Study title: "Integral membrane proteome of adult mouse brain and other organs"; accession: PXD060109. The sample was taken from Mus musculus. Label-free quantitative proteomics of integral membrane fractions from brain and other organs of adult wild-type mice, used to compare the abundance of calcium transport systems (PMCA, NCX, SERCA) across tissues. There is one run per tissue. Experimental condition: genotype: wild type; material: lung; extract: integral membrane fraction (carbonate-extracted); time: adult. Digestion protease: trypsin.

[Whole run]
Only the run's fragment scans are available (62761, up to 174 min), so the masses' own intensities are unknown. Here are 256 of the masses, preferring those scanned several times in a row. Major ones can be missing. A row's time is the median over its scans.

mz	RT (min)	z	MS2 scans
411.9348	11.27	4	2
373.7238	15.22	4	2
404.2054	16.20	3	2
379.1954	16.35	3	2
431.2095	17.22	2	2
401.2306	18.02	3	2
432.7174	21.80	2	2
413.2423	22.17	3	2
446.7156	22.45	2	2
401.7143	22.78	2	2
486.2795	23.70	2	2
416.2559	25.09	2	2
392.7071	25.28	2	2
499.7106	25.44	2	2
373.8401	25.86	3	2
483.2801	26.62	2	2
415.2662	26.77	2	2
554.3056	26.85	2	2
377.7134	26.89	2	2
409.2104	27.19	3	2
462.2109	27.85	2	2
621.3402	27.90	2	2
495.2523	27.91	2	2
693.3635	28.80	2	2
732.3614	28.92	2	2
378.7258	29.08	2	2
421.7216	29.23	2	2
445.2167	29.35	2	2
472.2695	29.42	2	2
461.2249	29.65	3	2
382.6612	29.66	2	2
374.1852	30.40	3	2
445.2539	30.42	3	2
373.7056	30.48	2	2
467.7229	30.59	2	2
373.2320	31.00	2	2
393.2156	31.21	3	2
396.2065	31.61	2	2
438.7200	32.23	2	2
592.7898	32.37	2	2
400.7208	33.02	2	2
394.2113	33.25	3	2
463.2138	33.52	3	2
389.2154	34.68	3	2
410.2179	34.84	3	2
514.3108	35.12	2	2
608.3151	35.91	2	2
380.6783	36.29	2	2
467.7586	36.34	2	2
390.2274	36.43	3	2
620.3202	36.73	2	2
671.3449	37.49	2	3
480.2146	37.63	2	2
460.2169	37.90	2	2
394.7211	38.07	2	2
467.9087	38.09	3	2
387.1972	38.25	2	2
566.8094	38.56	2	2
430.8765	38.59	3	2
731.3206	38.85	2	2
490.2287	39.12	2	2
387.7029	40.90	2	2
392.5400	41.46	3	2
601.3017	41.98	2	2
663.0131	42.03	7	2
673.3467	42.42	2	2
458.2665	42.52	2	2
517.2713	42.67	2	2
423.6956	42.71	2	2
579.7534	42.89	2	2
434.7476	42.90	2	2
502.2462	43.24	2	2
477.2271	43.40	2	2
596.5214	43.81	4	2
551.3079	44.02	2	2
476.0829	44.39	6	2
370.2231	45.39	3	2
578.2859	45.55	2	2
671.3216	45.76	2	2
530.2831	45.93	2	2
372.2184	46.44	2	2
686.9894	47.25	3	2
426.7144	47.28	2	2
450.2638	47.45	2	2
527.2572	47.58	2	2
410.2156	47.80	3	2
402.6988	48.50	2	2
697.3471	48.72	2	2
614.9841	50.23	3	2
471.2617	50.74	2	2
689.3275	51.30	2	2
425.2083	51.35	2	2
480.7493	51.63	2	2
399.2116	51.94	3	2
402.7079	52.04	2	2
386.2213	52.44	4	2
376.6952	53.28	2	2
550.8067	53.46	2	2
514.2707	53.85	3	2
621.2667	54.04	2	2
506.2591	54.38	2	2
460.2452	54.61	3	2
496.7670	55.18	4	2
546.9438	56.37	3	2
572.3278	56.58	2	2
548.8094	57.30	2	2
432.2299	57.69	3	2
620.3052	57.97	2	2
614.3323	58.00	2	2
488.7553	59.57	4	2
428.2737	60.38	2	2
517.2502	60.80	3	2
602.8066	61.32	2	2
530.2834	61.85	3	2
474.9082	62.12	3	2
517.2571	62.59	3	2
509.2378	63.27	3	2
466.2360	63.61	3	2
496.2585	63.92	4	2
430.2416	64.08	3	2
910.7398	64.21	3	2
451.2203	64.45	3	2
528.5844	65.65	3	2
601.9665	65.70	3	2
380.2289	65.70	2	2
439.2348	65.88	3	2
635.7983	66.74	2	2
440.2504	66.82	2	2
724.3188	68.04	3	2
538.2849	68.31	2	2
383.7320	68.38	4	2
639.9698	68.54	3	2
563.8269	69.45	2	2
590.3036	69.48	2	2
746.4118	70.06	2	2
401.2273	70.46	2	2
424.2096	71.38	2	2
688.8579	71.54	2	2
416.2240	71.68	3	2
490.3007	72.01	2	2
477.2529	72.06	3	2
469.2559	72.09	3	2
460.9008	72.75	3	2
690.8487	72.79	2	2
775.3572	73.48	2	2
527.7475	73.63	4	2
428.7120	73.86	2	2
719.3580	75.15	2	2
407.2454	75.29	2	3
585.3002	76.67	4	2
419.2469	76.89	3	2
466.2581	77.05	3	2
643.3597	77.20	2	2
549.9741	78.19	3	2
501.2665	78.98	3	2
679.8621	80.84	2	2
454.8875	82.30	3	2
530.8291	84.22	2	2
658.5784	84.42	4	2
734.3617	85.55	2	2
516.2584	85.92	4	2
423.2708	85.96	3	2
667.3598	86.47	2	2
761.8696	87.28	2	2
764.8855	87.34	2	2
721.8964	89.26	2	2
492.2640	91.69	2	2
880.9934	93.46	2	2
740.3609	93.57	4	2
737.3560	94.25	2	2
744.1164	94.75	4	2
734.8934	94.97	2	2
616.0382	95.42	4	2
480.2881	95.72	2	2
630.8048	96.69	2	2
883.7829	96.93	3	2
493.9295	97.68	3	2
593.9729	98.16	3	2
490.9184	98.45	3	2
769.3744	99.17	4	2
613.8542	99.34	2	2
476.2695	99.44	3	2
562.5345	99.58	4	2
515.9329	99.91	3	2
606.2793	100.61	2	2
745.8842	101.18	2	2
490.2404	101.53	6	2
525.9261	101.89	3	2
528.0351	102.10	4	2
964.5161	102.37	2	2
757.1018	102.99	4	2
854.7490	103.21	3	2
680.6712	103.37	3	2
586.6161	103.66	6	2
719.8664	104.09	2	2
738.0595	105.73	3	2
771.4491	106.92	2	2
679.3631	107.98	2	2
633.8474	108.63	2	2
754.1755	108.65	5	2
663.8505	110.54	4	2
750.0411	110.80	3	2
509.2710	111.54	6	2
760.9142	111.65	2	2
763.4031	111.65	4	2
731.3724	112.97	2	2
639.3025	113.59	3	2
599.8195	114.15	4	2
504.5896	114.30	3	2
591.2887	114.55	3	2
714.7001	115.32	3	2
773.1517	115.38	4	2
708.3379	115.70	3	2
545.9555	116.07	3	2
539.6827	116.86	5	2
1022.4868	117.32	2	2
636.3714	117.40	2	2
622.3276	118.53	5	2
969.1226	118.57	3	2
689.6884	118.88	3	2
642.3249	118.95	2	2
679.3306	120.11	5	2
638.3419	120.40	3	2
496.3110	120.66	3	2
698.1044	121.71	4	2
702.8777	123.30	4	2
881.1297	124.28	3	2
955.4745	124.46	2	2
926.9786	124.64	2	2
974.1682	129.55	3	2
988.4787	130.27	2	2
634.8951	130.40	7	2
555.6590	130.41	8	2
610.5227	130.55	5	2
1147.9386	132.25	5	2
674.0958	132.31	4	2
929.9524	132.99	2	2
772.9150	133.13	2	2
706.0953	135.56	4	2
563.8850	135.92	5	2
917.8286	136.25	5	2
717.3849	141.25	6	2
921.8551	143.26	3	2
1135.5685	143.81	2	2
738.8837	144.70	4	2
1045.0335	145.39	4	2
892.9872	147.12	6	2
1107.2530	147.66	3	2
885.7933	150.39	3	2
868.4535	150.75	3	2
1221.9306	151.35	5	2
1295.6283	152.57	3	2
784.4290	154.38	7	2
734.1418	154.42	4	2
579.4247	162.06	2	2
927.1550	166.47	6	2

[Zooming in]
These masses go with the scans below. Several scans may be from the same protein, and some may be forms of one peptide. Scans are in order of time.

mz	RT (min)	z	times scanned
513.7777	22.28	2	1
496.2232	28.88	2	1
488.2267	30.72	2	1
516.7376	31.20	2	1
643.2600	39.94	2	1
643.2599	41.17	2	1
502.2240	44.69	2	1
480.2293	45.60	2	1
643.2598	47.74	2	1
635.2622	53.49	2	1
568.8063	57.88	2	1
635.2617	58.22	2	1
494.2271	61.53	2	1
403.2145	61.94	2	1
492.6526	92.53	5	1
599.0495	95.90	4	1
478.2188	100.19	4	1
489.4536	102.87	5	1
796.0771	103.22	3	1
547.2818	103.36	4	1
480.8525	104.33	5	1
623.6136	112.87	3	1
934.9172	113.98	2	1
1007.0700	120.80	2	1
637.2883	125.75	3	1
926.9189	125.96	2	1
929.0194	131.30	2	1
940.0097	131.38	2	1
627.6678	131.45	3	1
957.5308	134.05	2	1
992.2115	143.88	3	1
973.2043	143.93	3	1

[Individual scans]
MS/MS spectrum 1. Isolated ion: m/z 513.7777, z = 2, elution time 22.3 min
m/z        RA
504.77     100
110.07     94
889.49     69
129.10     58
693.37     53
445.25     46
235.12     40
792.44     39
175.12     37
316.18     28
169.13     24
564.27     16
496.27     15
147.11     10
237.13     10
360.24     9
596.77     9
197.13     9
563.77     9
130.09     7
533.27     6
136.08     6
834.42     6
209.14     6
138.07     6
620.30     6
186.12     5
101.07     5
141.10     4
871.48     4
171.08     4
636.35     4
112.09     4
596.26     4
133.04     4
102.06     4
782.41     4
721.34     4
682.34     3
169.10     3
Interpretation: HPVGFEGKR
Assignment confidence: very strong
Lower-ranked matches: none close
Matched peaks: 504.77 precursor-18^2 | 110.07 H immonium | 889.49 y(8) | 693.37 y(6) | 445.25 y(8)^2 | 235.12 b(2) | 792.44 y(7) | 175.12 y(1) | 316.18 b(3)-18 | 169.13 internal-PV-28 | 360.24 y(3) | 197.13 internal-PV | 834.42 b(8)-18 | 186.12 internal-GK | 871.48 y(8)-18 | 636.35 y(5) | 112.09 R-17 immonium | 102.06 E immonium

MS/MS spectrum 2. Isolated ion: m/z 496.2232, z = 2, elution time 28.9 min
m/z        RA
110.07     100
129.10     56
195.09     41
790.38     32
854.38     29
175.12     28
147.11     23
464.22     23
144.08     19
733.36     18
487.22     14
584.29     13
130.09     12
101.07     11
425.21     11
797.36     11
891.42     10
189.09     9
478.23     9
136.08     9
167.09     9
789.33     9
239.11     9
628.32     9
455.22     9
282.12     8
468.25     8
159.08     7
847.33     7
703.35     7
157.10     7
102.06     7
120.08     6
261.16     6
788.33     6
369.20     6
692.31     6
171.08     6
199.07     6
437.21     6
Interpretation: HGSWVM[+31.9898]SR
Assignment confidence: weak
Lower-ranked matches: HGSW[+31.9898]VMSR, weak
Matched peaks, taking the likeliest candidate: 110.07 H immonium | 195.09 b(2) | 854.38 y(7) | 175.12 y(1) | 487.22 precursor-18^2 | 797.36 y(6) | 167.09 a(2) | 282.12 b(3) | 692.31 y(5)-18

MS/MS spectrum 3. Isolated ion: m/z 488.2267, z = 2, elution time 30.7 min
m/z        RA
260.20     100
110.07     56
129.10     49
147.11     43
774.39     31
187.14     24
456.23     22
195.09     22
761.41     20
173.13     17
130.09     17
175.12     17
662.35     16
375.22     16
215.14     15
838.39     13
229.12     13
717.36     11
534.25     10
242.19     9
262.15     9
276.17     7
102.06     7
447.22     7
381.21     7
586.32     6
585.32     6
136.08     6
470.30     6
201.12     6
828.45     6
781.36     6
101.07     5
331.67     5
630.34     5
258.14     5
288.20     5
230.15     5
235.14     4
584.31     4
Interpretation: HGSWVM[+15.9949]SR
Assignment confidence: very strong
Lower-ranked matches: none close
Matched peaks: 110.07 H immonium | 774.39 y(7)-64 | 456.23 precursor-64^2 | 195.09 b(2) | 175.12 y(1) | 838.39 y(7) | 717.36 y(6)-64 | 262.15 y(2) | 781.36 y(6) | 630.34 y(5)-64

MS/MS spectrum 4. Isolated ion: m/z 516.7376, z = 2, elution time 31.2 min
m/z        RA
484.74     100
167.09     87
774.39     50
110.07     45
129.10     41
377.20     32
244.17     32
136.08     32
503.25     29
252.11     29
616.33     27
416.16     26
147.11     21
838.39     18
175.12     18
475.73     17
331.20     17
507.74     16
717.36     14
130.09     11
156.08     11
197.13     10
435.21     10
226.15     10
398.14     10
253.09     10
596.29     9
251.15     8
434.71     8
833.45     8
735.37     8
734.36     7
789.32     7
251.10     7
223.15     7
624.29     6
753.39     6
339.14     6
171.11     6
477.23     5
Compared with scan 3, the neutral mass is about 57.02 Da heavier. The peaks in common include that scan's y(1) and y(7). Moved by the same mass: scan 3's b(2) to 252.11.
Interpretation: H[+57.0215]GSWVM[+15.9949]SR
Assignment confidence: weak
Lower-ranked matches: [+57.0215]-HGSWVM[+15.9949]SR, very weak
Matched peaks, taking the likeliest candidate: 484.74 precursor-64^2 | 167.09 a(1) | 774.39 y(7)-64 | 110.07 H immonium | 252.11 b(2) | 838.39 y(7) | 175.12 y(1) | 507.74 precursor-18^2 | 717.36 y(6)-64 | 596.29 a(5) | 624.29 b(5) | 339.14 b(3)

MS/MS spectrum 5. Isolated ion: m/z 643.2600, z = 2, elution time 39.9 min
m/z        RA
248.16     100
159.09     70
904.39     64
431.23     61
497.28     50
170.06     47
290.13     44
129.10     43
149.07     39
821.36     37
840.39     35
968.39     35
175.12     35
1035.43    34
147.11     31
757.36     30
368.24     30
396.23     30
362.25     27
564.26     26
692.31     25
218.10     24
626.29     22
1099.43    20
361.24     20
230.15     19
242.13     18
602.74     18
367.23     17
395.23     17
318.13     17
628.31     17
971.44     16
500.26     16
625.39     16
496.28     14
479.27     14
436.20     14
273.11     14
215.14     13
Interpretation: WMM[+15.9949]EQQM[+15.9949]NR
Assignment confidence: very strong
Lower-ranked matches: none close
Matched peaks: 159.09 W immonium | 904.39 y(7)-64 | 290.13 a(2) | 821.36 y(6) | 968.39 y(7) | 175.12 y(1) | 1035.43 y(8)-64 | 757.36 y(6)-64 | 564.26 y(4) | 692.31 y(5) | 1099.43 y(8) | 318.13 b(2) | 628.31 y(5)-64 | 500.26 y(4)-64 | 436.20 y(3)

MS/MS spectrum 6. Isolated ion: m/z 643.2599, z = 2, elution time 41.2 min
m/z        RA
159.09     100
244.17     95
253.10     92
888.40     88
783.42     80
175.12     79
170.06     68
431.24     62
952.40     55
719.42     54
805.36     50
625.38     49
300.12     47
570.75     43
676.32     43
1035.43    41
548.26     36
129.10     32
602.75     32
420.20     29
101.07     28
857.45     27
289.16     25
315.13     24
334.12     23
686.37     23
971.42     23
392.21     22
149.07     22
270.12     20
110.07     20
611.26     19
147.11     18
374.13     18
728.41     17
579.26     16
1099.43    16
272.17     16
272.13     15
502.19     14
Interpretation: WM[+15.9949]M[+15.9949]EQQMNR
Assignment confidence: very strong
Lower-ranked matches: none close
Matched peaks: 159.09 W immonium | 888.40 y(7)-64 | 175.12 y(1) | 952.40 y(7) | 805.36 y(6) | 676.32 y(5) | 1035.43 y(8)-64 | 548.26 y(4) | 420.20 y(3) | 101.07 Q immonium | 289.16 y(2) | 334.12 b(2) | 270.12 b(2)-64 | 611.26 precursor-64^2 | 1099.43 y(8)
Probable second peptide in the scan: DSGNQPPAM[+15.9949]VPR, 2+, precursor 642.80. Ions: 272.17 y(2) | 374.13 b(4) | 502.19 b(5) | 686.37 y(6) | 783.42 y(7)

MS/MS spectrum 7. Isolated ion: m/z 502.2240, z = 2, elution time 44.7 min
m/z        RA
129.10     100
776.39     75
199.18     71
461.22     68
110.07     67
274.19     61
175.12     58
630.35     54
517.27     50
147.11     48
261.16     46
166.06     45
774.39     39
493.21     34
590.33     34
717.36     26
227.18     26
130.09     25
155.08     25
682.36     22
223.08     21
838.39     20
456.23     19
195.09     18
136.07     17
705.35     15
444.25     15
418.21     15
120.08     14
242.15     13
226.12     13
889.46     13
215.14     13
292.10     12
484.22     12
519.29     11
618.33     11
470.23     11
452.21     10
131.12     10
Interpretation: no peptide assigned

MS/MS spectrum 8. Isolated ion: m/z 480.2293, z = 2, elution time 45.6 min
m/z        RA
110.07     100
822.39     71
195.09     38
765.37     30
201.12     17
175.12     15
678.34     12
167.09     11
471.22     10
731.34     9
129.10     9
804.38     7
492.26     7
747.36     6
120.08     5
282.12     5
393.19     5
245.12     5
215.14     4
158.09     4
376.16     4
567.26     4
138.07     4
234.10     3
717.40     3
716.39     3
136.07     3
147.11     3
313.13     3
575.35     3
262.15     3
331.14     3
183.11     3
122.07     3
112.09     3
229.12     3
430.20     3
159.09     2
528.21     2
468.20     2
Against scan 3, the neutral mass is about 15.99 Da lighter. The peaks in common include that scan's b(2), y(1) and y(2). Shifted by that mass: scan 3's y(6) to 765.37, y(7) to 822.39.
Interpretation: HGSWVMSR
Assignment confidence: very strong
Lower-ranked matches: none close
Matched peaks: 110.07 H immonium | 822.39 y(7) | 195.09 b(2) | 765.37 y(6) | 175.12 y(1) | 678.34 y(5) | 167.09 a(2) | 471.22 precursor-18^2 | 804.38 y(7)-18 | 492.26 y(4) | 747.36 y(6)-18 | 282.12 b(3) | 393.19 y(3) | 245.12 y(2)-17 | 158.09 y(1)-17 | 376.16 y(3)-17 | 567.26 b(5) | 313.13 internal-GSW-18 | 262.15 y(2) | 331.14 internal-GSW | 112.09 R-17 immonium | 159.09 W immonium | 468.20 b(4)

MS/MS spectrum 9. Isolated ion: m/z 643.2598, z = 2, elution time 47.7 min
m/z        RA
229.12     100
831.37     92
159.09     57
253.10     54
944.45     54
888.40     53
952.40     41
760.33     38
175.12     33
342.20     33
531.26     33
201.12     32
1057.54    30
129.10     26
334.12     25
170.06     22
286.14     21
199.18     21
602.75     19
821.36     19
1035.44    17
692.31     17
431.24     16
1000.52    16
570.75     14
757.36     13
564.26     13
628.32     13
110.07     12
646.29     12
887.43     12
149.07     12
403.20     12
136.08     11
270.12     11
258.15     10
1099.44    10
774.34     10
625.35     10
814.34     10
The same precursor as scan 6, but 7 min later. A modification may sit on another residue here, which would move the fragments between the two sites. Recurring here: that scan's b(2), y(1), y(7) and y(8).
Interpretation: WM[+15.9949]MEQQM[+15.9949]NR
Assignment confidence: very strong
Lower-ranked matches: none close
Matched peaks: 159.09 W immonium | 888.40 y(7)-64 | 952.40 y(7) | 175.12 y(1) | 334.12 b(2) | 821.36 y(6) | 1035.44 y(8)-64 | 692.31 y(5) | 757.36 y(6)-64 | 564.26 y(4) | 628.32 y(5)-64 | 270.12 b(2)-64 | 1099.44 y(8)

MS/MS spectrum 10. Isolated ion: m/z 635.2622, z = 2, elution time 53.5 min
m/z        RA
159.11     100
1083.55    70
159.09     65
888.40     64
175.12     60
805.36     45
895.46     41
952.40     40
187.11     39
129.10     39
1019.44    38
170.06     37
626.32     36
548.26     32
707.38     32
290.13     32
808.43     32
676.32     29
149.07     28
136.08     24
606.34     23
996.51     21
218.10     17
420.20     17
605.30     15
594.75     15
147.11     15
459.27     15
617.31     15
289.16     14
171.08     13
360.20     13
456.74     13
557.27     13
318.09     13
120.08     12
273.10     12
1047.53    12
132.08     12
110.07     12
Against scan 9, this peptide measures about 16.00 Da lighter. The peaks in common include scan 9's y(1) and y(7). Moved by the same mass: that scan's y(4) to 548.26, y(5) to 676.32, y(6) to 805.36.
Interpretation: WMM[+15.9949]EQQMNR
Assignment confidence: very strong
Lower-ranked matches: none close
Matched peaks: 159.09 W immonium | 888.40 y(7)-64 | 175.12 y(1) | 805.36 y(6) | 952.40 y(7) | 1019.44 y(8)-64 | 548.26 y(4) | 290.13 a(2) | 676.32 y(5) | 420.20 y(3) | 289.16 y(2)

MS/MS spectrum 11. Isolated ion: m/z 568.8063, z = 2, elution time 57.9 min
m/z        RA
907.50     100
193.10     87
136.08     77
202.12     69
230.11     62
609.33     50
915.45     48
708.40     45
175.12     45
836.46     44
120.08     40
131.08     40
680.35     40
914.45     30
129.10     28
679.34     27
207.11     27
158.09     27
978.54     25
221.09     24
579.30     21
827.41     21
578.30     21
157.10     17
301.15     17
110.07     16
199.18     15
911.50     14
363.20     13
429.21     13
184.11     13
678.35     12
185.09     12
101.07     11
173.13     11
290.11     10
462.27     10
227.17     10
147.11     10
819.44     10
Interpretation: [+57.0215]-TAAQVFVSTR
Assignment confidence: moderate
Lower-ranked matches: none close
Matched peaks: 907.50 y(8) | 202.12 a(2) | 230.11 b(2) | 609.33 y(5) | 708.40 y(6) | 175.12 y(1) | 836.46 y(7) | 120.08 F immonium | 131.08 a(1) | 158.09 y(1)-17 | 978.54 y(9) | 301.15 b(3) | 363.20 y(3) | 429.21 b(4) | 101.07 Q immonium | 462.27 y(4) | 819.44 y(7)-17

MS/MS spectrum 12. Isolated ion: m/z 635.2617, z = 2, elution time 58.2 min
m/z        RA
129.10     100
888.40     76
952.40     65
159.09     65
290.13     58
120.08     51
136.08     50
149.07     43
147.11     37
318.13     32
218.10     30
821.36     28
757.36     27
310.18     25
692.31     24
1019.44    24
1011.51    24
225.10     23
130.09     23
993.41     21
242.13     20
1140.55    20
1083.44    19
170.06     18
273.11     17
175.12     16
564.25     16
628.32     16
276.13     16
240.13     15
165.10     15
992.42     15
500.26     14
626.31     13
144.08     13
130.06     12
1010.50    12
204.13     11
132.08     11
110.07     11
Against scan 9, this peptide measures about 16.00 Da lighter. Shared peaks include that scan's y(1), y(4), y(5), y(6) and y(7). Moved by the same mass: scan 9's b(2) to 318.13, y(8) to 1083.44.
Interpretation: WMMEQQM[+15.9949]NR
Assignment confidence: very strong
Lower-ranked matches: none close
Matched peaks: 888.40 y(7)-64 | 952.40 y(7) | 159.09 W immonium | 290.13 a(2) | 318.13 b(2) | 821.36 y(6) | 757.36 y(6)-64 | 692.31 y(5) | 1019.44 y(8)-64 | 1083.44 y(8) | 175.12 y(1) | 564.25 y(4) | 628.32 y(5)-64 | 500.26 y(4)-64

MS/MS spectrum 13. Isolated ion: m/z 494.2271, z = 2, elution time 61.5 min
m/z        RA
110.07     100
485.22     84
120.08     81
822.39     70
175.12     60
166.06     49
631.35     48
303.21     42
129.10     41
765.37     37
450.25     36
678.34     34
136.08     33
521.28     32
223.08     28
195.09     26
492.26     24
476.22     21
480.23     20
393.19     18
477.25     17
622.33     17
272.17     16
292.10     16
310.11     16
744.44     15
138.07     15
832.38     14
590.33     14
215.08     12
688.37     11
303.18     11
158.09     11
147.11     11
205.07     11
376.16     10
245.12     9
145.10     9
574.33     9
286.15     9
Against scan 8, the neutral mass is about 28.00 Da heavier. Recurring here: scan 8's y(1), y(3), y(4), y(5), y(6) and y(7). Moved by the same mass: that scan's b(2) to 223.08, b(3) to 310.11.
Interpretation: [+27.9949]-HGSWVMSR
Assignment confidence: strong
Lower-ranked matches: none close
Matched peaks: 110.07 H immonium | 485.22 precursor-18^2 | 822.39 y(7) | 175.12 y(1) | 166.06 b(1) | 765.37 y(6) | 678.34 y(5) | 223.08 b(2) | 195.09 a(2) | 492.26 y(4) | 393.19 y(3) | 292.10 b(3)-18 | 310.11 b(3) | 138.07 a(1) | 158.09 y(1)-17 | 205.07 b(2)-18 | 376.16 y(3)-17 | 245.12 y(2)-17

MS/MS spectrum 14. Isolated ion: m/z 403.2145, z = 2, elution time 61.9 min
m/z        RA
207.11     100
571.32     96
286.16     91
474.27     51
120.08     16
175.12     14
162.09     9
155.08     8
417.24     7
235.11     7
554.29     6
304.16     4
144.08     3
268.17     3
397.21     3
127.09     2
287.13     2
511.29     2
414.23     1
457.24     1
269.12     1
Interpretation: SFPGIER
Assignment confidence: very strong
Lower-ranked matches: none close
Matched peaks: 207.11 a(2) | 571.32 y(5) | 286.16 y(5)^2 | 474.27 y(4) | 120.08 F immonium | 175.12 y(1) | 155.08 internal-PG | 417.24 y(3) | 235.11 b(2) | 554.29 y(5)-17 | 304.16 y(2) | 268.17 internal-PGI | 397.21 internal-PGIE | 127.09 internal-PG-28 | 287.13 y(2)-17 | 457.24 y(4)-17

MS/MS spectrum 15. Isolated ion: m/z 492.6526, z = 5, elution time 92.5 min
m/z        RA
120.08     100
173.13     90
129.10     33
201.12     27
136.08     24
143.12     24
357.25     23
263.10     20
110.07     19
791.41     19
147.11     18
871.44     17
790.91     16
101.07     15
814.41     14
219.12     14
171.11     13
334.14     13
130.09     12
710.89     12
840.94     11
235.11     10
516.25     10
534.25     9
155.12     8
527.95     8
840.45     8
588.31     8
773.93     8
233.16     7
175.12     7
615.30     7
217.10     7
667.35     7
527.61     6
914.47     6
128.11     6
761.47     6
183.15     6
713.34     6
Interpretation: TVFDAVM[+15.9949]VC[+57.0215]SGHHIQPH[+57.0215]LPLK
Assignment confidence: very weak
Lower-ranked matches: none close
Matched peaks: 120.08 F immonium | 173.13 a(2) | 129.10 y(1)-18 | 201.12 b(2) | 143.12 internal-AV-28 | 357.25 y(3) | 263.10 internal-FD | 110.07 H immonium | 791.41 y(13)^2 13C | 147.11 y(1) | 790.91 y(13)^2 | 101.07 Q immonium | 171.11 internal-AV | 334.14 internal-FDA | 130.09 y(1)-17 | 710.89 y(12)^2 | 235.11 internal-FD-28 | 516.25 b(5)-18 | 534.25 b(5) | 527.95 y(13)^3 13C | 527.61 y(13)^3 | 761.47 y(6)

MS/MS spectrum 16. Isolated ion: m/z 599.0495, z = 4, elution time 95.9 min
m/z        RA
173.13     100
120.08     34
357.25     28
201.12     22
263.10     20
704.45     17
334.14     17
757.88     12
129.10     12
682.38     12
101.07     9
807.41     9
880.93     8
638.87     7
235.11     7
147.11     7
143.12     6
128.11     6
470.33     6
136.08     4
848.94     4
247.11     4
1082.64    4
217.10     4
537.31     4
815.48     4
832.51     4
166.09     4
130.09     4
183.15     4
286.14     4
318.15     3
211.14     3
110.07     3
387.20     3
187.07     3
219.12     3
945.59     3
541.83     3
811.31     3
Interpretation: TVFDAVM[+15.9949]VC[+47.9847]SGHHIQPHLPLK
Assignment confidence: strong
Lower-ranked matches: none close
Matched peaks: 173.13 a(2) | 120.08 F immonium | 357.25 y(3) | 201.12 b(2) | 263.10 internal-FD | 704.45 y(6) | 334.14 internal-FDA | 757.88 y(13)^2 | 129.10 y(1)-18 | 682.38 y(12)^2 | 101.07 Q immonium | 807.41 y(14)^2 | 880.93 y(15)^2 | 638.87 y(11)^2 | 235.11 internal-FD-28 | 147.11 y(1) | 470.33 y(4) | 848.94 y(15)-64^2 | 247.11 internal-VM[+15.9949] | 1082.64 y(9) | 815.48 y(7)-17 | 832.51 y(7) | 130.09 y(1)-17 | 183.15 internal-LP-28 | 286.14 internal-DAV | 318.15 internal-AVM[+15.9949] | 211.14 internal-LP | 110.07 H immonium | 187.07 internal-DA | 219.12 internal-VM[+15.9949]-28 | 945.59 y(8) | 541.83 y(9)^2

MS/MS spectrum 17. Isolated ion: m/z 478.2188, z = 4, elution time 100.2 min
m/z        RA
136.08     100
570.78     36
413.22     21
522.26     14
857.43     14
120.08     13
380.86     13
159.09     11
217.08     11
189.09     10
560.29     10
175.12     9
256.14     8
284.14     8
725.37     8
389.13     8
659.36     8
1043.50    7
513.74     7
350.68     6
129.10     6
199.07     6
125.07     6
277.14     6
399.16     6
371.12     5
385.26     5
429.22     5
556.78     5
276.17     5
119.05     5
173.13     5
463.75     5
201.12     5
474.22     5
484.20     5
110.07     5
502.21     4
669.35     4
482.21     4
Interpretation: ISEDGYPWD[+57.0215]MVFHTR
Assignment confidence: very weak
Lower-ranked matches: ISEDGYPWDM[+57.0215]VFHTR, very weak; ISED[+57.0215]GYPWDMVFHTR, very weak
Matched peaks, taking the likeliest candidate: 136.08 Y immonium | 413.22 y(3) | 120.08 F immonium | 159.09 W immonium | 217.08 internal-SE | 189.09 internal-SE-28 | 560.29 y(4) | 175.12 y(1) | 256.14 internal-PW-28 | 284.14 internal-PW | 389.13 internal-SEDG | 659.36 y(5) | 199.07 internal-SE-18 | 276.17 y(2) | 173.13 a(2) | 201.12 b(2) | 474.22 a(5) | 484.20 b(5)-18 | 110.07 H immonium | 502.21 b(5)

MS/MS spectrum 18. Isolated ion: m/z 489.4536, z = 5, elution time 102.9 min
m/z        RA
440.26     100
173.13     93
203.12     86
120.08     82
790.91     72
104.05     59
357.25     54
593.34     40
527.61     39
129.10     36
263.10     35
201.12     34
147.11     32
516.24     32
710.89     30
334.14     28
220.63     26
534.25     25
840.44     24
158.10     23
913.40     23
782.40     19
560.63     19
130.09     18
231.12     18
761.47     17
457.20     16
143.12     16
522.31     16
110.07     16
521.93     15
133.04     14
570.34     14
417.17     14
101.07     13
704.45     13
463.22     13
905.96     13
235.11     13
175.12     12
Against scan 16, the neutral mass is about 50.06 Da heavier. Recurring here: scan 16's b(2), y(1) and y(3). Shifted by that mass, divided by the ion's charge: scan 16's y(15)^2 to 905.96.
Interpretation: TVFDAVMVC[+57.0215]SGHHIQPH[+57.0215]LPLK
Assignment confidence: weak
Lower-ranked matches: TVFDAVMVC[+57.0215]SGHH[+57.0215]IQPHLPLK, very weak
Matched peaks, taking the likeliest candidate: 173.13 a(2) | 203.12 internal-VM-28 | 120.08 F immonium | 790.91 y(13)^2 | 104.05 M immonium | 357.25 y(3) | 527.61 y(13)^3 | 129.10 y(1)-18 | 263.10 internal-FD | 201.12 b(2) | 147.11 y(1) | 516.24 b(5)-18 | 710.89 y(12)^2 | 334.14 internal-FDA | 534.25 b(5) | 840.44 y(14)^2 | 782.40 y(13)-17^2 | 560.63 y(14)^3 | 130.09 y(1)-17 | 231.12 internal-VM | 761.47 y(6) | 110.07 H immonium | 133.04 C(cam) immonium | 570.34 y(9)^2 | 101.07 Q immonium | 463.22 b(4) | 905.96 y(15)^2 | 235.11 internal-FD-28

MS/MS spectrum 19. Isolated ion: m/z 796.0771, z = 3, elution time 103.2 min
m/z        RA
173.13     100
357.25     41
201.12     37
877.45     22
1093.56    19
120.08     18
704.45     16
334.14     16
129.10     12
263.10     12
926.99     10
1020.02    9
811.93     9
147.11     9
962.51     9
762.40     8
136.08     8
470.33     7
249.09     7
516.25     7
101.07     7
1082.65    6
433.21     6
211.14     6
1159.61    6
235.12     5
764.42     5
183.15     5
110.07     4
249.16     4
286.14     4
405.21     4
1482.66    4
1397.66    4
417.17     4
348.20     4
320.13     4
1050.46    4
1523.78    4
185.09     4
Against scan 16, this peptide measures about 6.96 Da lighter. Shared peaks include that scan's b(2), y(1), y(3), y(4), y(6) and y(9). Shifted by that mass, divided by the ion's charge: scan 16's y(15)^2 to 877.45.
Interpretation: TVFDAVMVC[+57.0215]SGHHIQPHLPLK
Assignment confidence: very strong
Lower-ranked matches: none close
Matched peaks: 173.13 a(2) | 357.25 y(3) | 201.12 b(2) | 877.45 y(15)^2 | 1093.56 y(19)^2 | 120.08 F immonium | 704.45 y(6) | 334.14 internal-FDA | 129.10 y(1)-18 | 263.10 internal-FD | 926.99 y(16)^2 | 1020.02 y(18)^2 | 811.93 y(14)^2 | 147.11 y(1) | 962.51 y(17)^2 | 762.40 y(13)^2 | 470.33 y(4) | 516.25 b(5)-18 | 101.07 Q immonium | 1082.65 y(9) | 433.21 internal-VFDA | 211.14 internal-LP | 235.12 internal-PH | 183.15 internal-LP-28 | 110.07 H immonium | 286.14 internal-DAV | 1523.78 y(13)

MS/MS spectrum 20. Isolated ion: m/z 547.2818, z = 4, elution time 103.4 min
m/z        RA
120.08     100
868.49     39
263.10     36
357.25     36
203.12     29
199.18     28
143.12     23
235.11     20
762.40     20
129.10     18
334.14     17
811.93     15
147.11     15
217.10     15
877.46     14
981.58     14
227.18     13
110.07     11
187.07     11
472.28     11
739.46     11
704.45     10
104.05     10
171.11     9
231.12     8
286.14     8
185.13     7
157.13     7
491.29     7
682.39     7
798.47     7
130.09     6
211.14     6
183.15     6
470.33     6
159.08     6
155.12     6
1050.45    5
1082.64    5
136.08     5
Relative to scan 19, this peptide measures about 200.11 Da lighter. The peaks in common include scan 19's y(1), y(3), y(4), y(6), y(9), y(13)^2, y(14)^2 and y(15)^2.
Interpretation: FDAVMVC[+57.0215]SGHHIQPHLPLK
Assignment confidence: very strong
Lower-ranked matches: none close
Matched peaks: 120.08 F immonium | 263.10 b(2) | 357.25 y(3) | 203.12 internal-VM-28 | 143.12 internal-AV-28 | 235.11 a(2) | 762.40 y(13)^2 | 129.10 y(1)-18 | 334.14 b(3) | 811.93 y(14)^2 | 147.11 y(1) | 877.46 y(15)^2 | 110.07 H immonium | 187.07 internal-DA | 704.45 y(6) | 104.05 M immonium | 171.11 internal-AV | 231.12 internal-VM | 286.14 internal-DAV | 682.39 y(12)^2 | 130.09 y(1)-17 | 211.14 internal-LP | 183.15 internal-LP-28 | 470.33 y(4) | 159.08 internal-DA-28 | 1082.64 y(9)

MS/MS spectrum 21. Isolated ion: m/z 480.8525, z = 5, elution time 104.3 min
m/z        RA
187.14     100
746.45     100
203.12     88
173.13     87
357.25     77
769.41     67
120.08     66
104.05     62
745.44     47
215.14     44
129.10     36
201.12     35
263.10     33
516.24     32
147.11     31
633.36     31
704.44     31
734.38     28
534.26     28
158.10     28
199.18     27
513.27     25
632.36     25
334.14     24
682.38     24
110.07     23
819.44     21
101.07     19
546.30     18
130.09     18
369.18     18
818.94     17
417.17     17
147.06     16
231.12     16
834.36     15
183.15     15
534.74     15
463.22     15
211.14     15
Interpretation: TVFDAVMVC[+71.0371]SGHHIQPHLPLK
Assignment confidence: weak
Lower-ranked matches: none close
Matched peaks: 203.12 internal-VM-28 | 173.13 a(2) | 357.25 y(3) | 769.41 y(13)^2 | 120.08 F immonium | 104.05 M immonium | 129.10 y(1)-18 | 201.12 b(2) | 263.10 internal-FD | 516.24 b(5)-18 | 147.11 y(1) | 704.44 y(6) | 534.26 b(5) | 513.27 y(13)^3 | 334.14 internal-FDA | 682.38 y(12)^2 | 110.07 H immonium | 819.44 y(14)^2 13C | 101.07 Q immonium | 546.30 y(14)^3 | 130.09 y(1)-17 | 818.94 y(14)^2 | 231.12 internal-VM | 183.15 internal-LP-28 | 463.22 b(4) | 211.14 internal-LP

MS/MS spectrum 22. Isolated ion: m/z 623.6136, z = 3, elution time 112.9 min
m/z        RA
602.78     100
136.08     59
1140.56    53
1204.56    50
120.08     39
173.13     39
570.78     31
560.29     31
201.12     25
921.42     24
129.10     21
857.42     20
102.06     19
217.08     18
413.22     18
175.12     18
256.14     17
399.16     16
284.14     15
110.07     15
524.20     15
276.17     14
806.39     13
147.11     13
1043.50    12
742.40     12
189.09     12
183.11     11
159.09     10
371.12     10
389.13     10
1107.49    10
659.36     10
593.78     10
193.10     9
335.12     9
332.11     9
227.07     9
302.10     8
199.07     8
Interpretation: ISEDGYPWDM[+15.9949]VFHTR
Assignment confidence: very strong
Lower-ranked matches: none close
Matched peaks: 602.78 y(9)^2 | 136.08 Y immonium | 1140.56 y(9)-64 | 1204.56 y(9) | 120.08 F immonium | 173.13 a(2) | 570.78 y(9)-64^2 | 560.29 y(4) | 201.12 b(2) | 921.42 y(7) | 857.42 y(7)-64 | 102.06 E immonium | 217.08 internal-SE | 413.22 y(3) | 175.12 y(1) | 256.14 internal-PW-28 | 399.16 internal-PWD | 284.14 internal-PW | 110.07 H immonium | 276.17 y(2) | 806.39 y(6) | 1043.50 y(8)-64 | 742.40 y(6)-64 | 189.09 internal-SE-28 | 183.11 b(2)-18 | 159.09 W immonium | 389.13 internal-SEDG | 1107.49 y(8) | 659.36 y(5) | 593.78 y(9)-18^2 | 332.11 internal-SED | 302.10 internal-EDG | 199.07 internal-SE-18

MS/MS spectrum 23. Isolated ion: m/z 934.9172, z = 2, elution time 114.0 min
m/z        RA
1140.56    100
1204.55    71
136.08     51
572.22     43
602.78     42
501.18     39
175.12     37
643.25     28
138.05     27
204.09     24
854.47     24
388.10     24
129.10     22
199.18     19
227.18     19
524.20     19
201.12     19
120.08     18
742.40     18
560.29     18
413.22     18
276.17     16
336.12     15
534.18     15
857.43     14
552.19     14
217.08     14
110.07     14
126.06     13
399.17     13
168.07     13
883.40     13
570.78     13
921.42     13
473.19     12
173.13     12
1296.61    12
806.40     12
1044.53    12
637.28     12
The same neutral mass as scan 22, in a different charge state. Recurring here: that scan's y(1), y(2), y(3), y(4), y(6), y(7), y(9) and y(9)^2.
Interpretation: ISEDGYPWDM[+15.9949]VFHTR
Assignment confidence: very strong
Lower-ranked matches: none close
Matched peaks: 1140.56 y(9)-64 | 1204.55 y(9) | 136.08 Y immonium | 602.78 y(9)^2 | 175.12 y(1) | 201.12 b(2) | 120.08 F immonium | 742.40 y(6)-64 | 560.29 y(4) | 413.22 y(3) | 276.17 y(2) | 336.12 internal-DGY | 110.07 H immonium | 399.17 internal-PWD | 570.78 y(9)-64^2 | 921.42 y(7) | 173.13 a(2) | 806.40 y(6)

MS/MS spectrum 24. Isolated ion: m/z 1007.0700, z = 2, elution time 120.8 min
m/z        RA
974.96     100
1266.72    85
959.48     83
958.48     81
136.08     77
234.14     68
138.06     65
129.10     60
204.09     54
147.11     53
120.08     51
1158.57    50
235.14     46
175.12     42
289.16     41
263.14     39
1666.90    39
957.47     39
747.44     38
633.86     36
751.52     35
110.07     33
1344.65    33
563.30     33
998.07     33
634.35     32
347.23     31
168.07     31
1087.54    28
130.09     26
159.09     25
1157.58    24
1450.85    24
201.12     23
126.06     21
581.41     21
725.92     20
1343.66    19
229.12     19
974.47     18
Interpretation: RILVVGIGNSAADIASELSK
Assignment confidence: strong
Lower-ranked matches: none close
Matched peaks: 1266.72 b(13) | 234.14 y(2) | 129.10 y(1)-18 | 147.11 y(1) | 1666.90 b(17) | 747.44 y(7) | 633.86 b(13)^2 | 751.52 b(7) | 563.30 y(5) | 998.07 precursor-18^2 | 634.35 y(6) | 347.23 y(3) | 130.09 y(1)-17 | 1450.85 b(15) | 581.41 b(5) | 725.92 b(15)^2

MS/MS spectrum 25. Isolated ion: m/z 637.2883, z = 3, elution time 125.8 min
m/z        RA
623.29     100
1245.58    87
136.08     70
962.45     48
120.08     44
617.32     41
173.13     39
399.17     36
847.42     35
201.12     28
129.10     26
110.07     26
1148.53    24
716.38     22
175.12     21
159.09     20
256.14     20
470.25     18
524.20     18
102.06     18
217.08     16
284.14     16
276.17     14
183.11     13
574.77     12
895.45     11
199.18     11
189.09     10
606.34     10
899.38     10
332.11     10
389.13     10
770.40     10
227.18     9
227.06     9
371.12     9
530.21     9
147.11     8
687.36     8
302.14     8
Compared with scan 23, this peptide measures about 41.02 Da heavier. Shared peaks include scan 23's b(2), y(1) and y(2). Moved by the same mass, divided by the ion's charge: that scan's y(6) to 847.42, y(7) to 962.45, y(9) to 1245.58, y(9)^2 to 623.29.
Interpretation: ISEDGYPWDMVFH[+57.0215]TR
Assignment confidence: strong
Lower-ranked matches: none close
Matched peaks: 623.29 y(9)^2 | 1245.58 y(9) | 136.08 Y immonium | 962.45 y(7) | 120.08 F immonium | 617.32 y(4) | 173.13 a(2) | 399.17 internal-PWD | 847.42 y(6) | 201.12 b(2) | 110.07 H immonium | 1148.53 y(8) | 716.38 y(5) | 175.12 y(1) | 159.09 W immonium | 256.14 internal-PW-28 | 470.25 y(3) | 102.06 E immonium | 217.08 internal-SE | 284.14 internal-PW | 276.17 y(2) | 183.11 b(2)-18 | 574.77 y(8)^2 | 189.09 internal-SE-28 | 332.11 internal-SED | 389.13 internal-SEDG | 530.21 internal-PWDM

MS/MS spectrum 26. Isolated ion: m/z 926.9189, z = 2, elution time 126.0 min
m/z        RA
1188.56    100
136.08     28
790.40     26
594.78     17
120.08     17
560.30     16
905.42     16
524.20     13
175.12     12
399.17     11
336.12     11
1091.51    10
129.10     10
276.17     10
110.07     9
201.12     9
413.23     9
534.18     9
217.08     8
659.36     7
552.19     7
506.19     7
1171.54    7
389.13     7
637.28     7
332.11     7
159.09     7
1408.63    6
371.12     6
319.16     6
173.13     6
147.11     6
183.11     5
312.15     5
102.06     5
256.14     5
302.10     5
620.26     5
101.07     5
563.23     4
Relative to scan 25, the neutral mass is about 57.02 Da lighter. The peaks in common include that scan's b(2), y(1) and y(2). Shifted by that mass: scan 25's y(3) to 413.23, y(4) to 560.30, y(5) to 659.36, y(6) to 790.40, y(7) to 905.42.
Interpretation: ISEDGYPWDMVFHTR
Assignment confidence: very strong
Lower-ranked matches: none close
Matched peaks: 1188.56 y(9) | 136.08 Y immonium | 790.40 y(6) | 594.78 y(9)^2 | 120.08 F immonium | 560.30 y(4) | 905.42 y(7) | 175.12 y(1) | 399.17 internal-PWD | 336.12 internal-DGY | 1091.51 y(8) | 276.17 y(2) | 110.07 H immonium | 201.12 b(2) | 413.23 y(3) | 217.08 internal-SE | 659.36 y(5) | 1171.54 y(9)-17 | 389.13 internal-SEDG | 332.11 internal-SED | 159.09 W immonium | 1408.63 y(11) | 173.13 a(2) | 183.11 b(2)-18 | 312.15 b(3)-18 | 102.06 E immonium | 302.10 internal-EDG

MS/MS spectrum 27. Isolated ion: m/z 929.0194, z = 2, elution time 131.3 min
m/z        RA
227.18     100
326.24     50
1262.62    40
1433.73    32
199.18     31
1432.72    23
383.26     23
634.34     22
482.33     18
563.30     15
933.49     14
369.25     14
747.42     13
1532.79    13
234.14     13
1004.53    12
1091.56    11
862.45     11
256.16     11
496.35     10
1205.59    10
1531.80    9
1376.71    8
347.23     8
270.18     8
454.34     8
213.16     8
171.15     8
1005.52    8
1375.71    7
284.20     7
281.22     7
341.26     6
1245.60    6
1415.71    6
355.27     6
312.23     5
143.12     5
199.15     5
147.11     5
Against scan 24, this peptide measures about 156.10 Da lighter. The peaks in common include scan 24's y(1), y(2), y(3), y(5), y(6) and y(7).
Interpretation: ILVVGIGNSAADIASELSK
Assignment confidence: very strong
Lower-ranked matches: none close
Matched peaks: 227.18 b(2) | 326.24 b(3) | 1262.62 y(13) | 1433.73 y(15) 13C | 199.18 a(2) | 1432.72 y(15) | 634.34 y(6) | 482.33 b(5) | 563.30 y(5) | 933.49 y(9) | 369.25 internal-LVVG | 747.42 y(7) | 1532.79 y(16) 13C | 234.14 y(2) | 1004.53 y(10) | 1091.56 y(11) | 862.45 y(8) | 256.16 internal-VVG | 1205.59 y(12) | 1531.80 y(16) | 1376.71 y(14) 13C | 347.23 y(3) | 270.18 internal-VGI | 454.34 a(5) | 213.16 internal-LV | 1375.71 y(14) | 1245.60 y(13)-17 | 312.23 internal-LVV | 147.11 y(1)

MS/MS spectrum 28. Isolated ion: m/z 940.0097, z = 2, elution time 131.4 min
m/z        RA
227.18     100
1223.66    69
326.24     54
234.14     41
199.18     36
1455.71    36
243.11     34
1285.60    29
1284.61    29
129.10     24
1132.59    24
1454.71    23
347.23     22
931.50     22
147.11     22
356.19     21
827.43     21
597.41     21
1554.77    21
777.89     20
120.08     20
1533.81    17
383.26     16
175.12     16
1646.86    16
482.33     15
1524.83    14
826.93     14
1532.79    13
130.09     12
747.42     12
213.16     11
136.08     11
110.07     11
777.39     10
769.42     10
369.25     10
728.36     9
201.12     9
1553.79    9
Compared with scan 27, this peptide measures about 21.98 Da heavier. Recurring here: scan 27's b(2), b(3), b(5), y(1), y(2), y(3) and y(7). Shifted by that mass: scan 27's y(13) to 1284.61, y(15) to 1454.71, y(16) to 1553.79.
Interpretation: ILVVGIGNSAADIASELSK, carrying a sodium ion in place of a proton (+21.982 Da) at an undetermined site
Assignment confidence: strong
Lower-ranked matches: none close
Matched peaks: 227.18 b(2) | 326.24 b(3) | 234.14 y(2) | 199.18 a(2) | 1455.71 y(15) 13C | 1285.60 y(13) 13C | 1284.61 y(13) | 129.10 y(1)-18 | 1132.59 b(12) | 1454.71 y(15) | 347.23 y(3) | 931.50 precursor-17^2 | 147.11 y(1) | 827.43 y(17)^2 13C | 482.33 b(5) | 826.93 y(17)^2 | 1532.79 b(16) | 130.09 y(1)-17 | 747.42 y(7) | 213.16 internal-LV | 777.39 y(16)^2 | 369.25 internal-LVVG | 201.12 internal-LS | 1553.79 y(16)

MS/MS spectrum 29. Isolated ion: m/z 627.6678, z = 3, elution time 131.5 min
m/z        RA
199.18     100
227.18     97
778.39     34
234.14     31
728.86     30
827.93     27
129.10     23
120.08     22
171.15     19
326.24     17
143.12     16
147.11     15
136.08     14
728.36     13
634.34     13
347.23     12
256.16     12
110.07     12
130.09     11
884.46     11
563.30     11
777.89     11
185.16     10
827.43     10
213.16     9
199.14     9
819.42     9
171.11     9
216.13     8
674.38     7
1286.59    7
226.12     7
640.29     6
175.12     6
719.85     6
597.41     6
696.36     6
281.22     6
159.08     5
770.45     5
Relative to scan 27, this peptide measures about 23.96 Da heavier. Shared peaks include scan 27's b(2), b(3), y(1), y(2), y(3), y(5) and y(6). Shifted by that mass: that scan's y(13) to 1286.59.
Interpretation: ILVVGIGNSAADIASELSK and an aluminium ion in place of three protons (+23.958 Da), position not fixed by the fragments
Assignment confidence: strong
Lower-ranked matches: none close
Matched peaks: 199.18 a(2) | 227.18 b(2) | 234.14 y(2) | 129.10 y(1)-18 | 171.15 internal-VV-28 | 326.24 b(3) | 143.12 internal-GI-28 | 147.11 y(1) | 634.34 y(6) | 347.23 y(3) | 256.16 internal-VVG | 130.09 y(1)-17 | 884.46 y(18)^2 | 563.30 y(5) | 185.16 internal-LV-28 | 213.16 internal-LV | 199.14 internal-VV | 171.11 internal-GI | 216.13 y(2)-18 | 1286.59 y(13) | 159.08 internal-SA

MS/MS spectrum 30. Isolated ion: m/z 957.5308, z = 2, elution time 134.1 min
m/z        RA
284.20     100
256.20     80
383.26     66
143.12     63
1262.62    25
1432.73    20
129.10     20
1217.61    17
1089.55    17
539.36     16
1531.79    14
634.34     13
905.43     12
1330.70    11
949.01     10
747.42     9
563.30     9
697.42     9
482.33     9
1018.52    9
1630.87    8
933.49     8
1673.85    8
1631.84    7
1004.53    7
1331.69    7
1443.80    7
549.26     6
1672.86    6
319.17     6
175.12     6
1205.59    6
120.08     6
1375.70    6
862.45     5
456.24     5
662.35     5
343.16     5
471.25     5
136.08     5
Relative to scan 27, the neutral mass is about 57.02 Da heavier. Recurring here: scan 27's y(8), y(9), y(10), y(12), y(13), y(14), y(15) and y(16). Shifted by that mass: scan 27's b(2) to 284.20, b(3) to 383.26, b(5) to 539.36.
Interpretation: [+57.0215]-ILVVGIGNSAADIASELSK
Assignment confidence: moderate
Lower-ranked matches: none close
Matched peaks: 284.20 b(2) | 256.20 a(2) | 383.26 b(3) | 143.12 a(1) | 1262.62 y(13) | 1432.73 y(15) | 129.10 y(1)-18 | 539.36 b(5) | 1531.79 y(16) | 634.34 y(6) | 949.01 precursor-17^2 | 747.42 y(7) | 563.30 y(5) | 482.33 b(4) | 1630.87 y(17) | 933.49 y(9) | 1004.53 y(10) | 1205.59 y(12) | 1375.70 y(14) | 862.45 y(8)

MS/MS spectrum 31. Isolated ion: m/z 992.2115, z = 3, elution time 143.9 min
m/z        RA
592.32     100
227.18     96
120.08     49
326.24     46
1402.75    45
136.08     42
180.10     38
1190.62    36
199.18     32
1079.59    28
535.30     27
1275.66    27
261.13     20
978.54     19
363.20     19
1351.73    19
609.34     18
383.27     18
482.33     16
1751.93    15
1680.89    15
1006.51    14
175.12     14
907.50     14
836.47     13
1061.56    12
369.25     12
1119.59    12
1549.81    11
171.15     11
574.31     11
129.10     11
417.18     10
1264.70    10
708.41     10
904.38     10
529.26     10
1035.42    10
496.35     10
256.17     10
Relative to scan 27, the neutral mass is about 1117.59 Da heavier. The peaks in common include scan 27's b(2), b(3) and b(5). Shifted by that mass: scan 27's y(1) to 1264.70 (y(11) here), y(2) to 1351.73 (y(12) here), y(5) to 1680.89 (y(15) here), y(6) to 1751.93 (y(16) here).
Interpretation: ILVVGIGNSAADIASELSK[+57.0215]TAAQVFVSTR
Assignment confidence: strong
Lower-ranked matches: none close
Matched peaks: 227.18 b(2) | 120.08 F immonium | 326.24 b(3) | 1190.62 y(23)^2 | 199.18 a(2) | 1079.59 y(10) | 1275.66 y(25)^2 | 978.54 y(9) | 363.20 y(3) | 1351.73 y(12) | 609.34 y(5) | 482.33 b(5) | 1751.93 y(16) | 1680.89 y(15) | 175.12 y(1) | 907.50 y(8) | 836.47 y(7) | 1061.56 y(20)^2 | 369.25 internal-LVVG | 1264.70 y(11) | 708.41 y(6) | 256.17 internal-VVG

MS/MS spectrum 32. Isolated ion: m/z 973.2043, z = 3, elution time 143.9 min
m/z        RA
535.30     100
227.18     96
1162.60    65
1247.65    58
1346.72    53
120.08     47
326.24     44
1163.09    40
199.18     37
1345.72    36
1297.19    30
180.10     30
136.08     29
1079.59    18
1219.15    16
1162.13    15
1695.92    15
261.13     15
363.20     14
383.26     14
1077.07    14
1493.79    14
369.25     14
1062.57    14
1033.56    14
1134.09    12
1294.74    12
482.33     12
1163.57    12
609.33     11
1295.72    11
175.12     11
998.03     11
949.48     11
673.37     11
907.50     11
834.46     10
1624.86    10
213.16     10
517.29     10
Against scan 31, this peptide measures about 57.02 Da lighter. Shared peaks include scan 31's b(2), b(3), b(5), y(1), y(3), y(5), y(8) and y(10).
Interpretation: ILVVGIGNSAADIASELSKTAAQVFVSTR
Assignment confidence: strong
Lower-ranked matches: none close
Matched peaks: 227.18 b(2) | 120.08 F immonium | 326.24 b(3) | 199.18 a(2) | 1079.59 y(10) | 363.20 y(3) | 1493.79 b(16)-17 | 369.25 internal-LVVG | 1294.74 b(14) | 482.33 b(5) | 609.33 y(5) | 175.12 y(1) | 907.50 y(8)
Probable second peptide in the scan: IM[+15.9949]SSPWGEMYNIFPSVLDWIPGPHK, 3+, precursor 973.14. Ions: 261.13 b(2) | 535.30 y(5) | 834.46 y(7) | 949.48 y(8) | 1062.57 y(9) | 1345.72 y(12)

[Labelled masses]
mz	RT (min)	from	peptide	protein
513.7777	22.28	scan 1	HPVGFEGKR	Fmo2
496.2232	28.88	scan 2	HGSWVM[+31.9898]SR (site uncertain)	Fmo2
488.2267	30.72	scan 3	HGSWVM[+15.9949]SR	Fmo2
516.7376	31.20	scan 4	H[+57.0215]GSWVM[+15.9949]SR (uncertain)	Fmo2, if the peptide is right
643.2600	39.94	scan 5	WMM[+15.9949]EQQM[+15.9949]NR	Fmo2
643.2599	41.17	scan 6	WM[+15.9949]M[+15.9949]EQQMNR	Fmo2
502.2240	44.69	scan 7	unknown	-
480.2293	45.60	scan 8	HGSWVMSR	Fmo2
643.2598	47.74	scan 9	WM[+15.9949]MEQQM[+15.9949]NR	Fmo2
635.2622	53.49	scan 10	WMM[+15.9949]EQQMNR	Fmo2
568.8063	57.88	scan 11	[+57.0215]-TAAQVFVSTR (uncertain)	Fmo2, if the peptide is right
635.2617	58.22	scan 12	WMMEQQM[+15.9949]NR	Fmo2
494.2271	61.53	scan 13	[+27.9949]-HGSWVMSR	Fmo2
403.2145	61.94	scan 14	SFPGIER	Fmo2
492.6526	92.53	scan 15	TVFDAVM[+15.9949]VC[+57.0215]SGHHIQPH[+57.0215]LPLK (only a guess)	Fmo2, if the peptide is right
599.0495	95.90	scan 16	TVFDAVM[+15.9949]VC[+47.9847]SGHHIQPHLPLK	Fmo2
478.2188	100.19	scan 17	ISEDGYPWD[+57.0215]MVFHTR (only a guess)	Fmo2, if the peptide is right
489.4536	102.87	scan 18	TVFDAVMVC[+57.0215]SGHHIQPH[+57.0215]LPLK (uncertain)	Fmo2, if the peptide is right
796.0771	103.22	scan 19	TVFDAVMVC[+57.0215]SGHHIQPHLPLK	Fmo2
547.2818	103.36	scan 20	FDAVMVC[+57.0215]SGHHIQPHLPLK	Fmo2
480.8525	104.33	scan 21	TVFDAVMVC[+71.0371]SGHHIQPHLPLK (only a guess)	Fmo2, if the peptide is right
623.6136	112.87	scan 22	ISEDGYPWDM[+15.9949]VFHTR	Fmo2
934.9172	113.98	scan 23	ISEDGYPWDM[+15.9949]VFHTR	Fmo2
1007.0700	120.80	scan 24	RILVVGIGNSAADIASELSK	Fmo2
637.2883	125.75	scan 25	ISEDGYPWDMVFH[+57.0215]TR	Fmo2
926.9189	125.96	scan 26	ISEDGYPWDMVFHTR	Fmo2
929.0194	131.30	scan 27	ILVVGIGNSAADIASELSK	Fmo2
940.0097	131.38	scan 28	ILVVGIGNSAADIASELSK plus a sodium ion in place of a proton (+21.982 Da), site not determined	Fmo2
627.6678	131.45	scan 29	ILVVGIGNSAADIASELSK, carrying an aluminium ion in place of three protons (+23.958 Da) at an undetermined site	Fmo2
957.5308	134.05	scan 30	[+57.0215]-ILVVGIGNSAADIASELSK (uncertain)	Fmo2, if the peptide is right
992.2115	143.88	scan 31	ILVVGIGNSAADIASELSK[+57.0215]TAAQVFVSTR	Fmo2
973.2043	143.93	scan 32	ILVVGIGNSAADIASELSKTAAQVFVSTR	Fmo2

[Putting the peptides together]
- Scans 1, 2, 3, 5, 6, 8, 9, 10, 12, 13, 14, 16, 19, 20, 22, 23, 24, 25, 26, 27, 28, 29, 31 and 32: 10 peptides of Dimethylaniline monooxygenase [N-oxide-forming] 2 (Fmo2, Q8K2I3). These scans cover residues 138-165, 178-238 and 254-262 of its 535 residues. Scans 4, 11, 15, 17, 18, 21 and 30 may belong here too.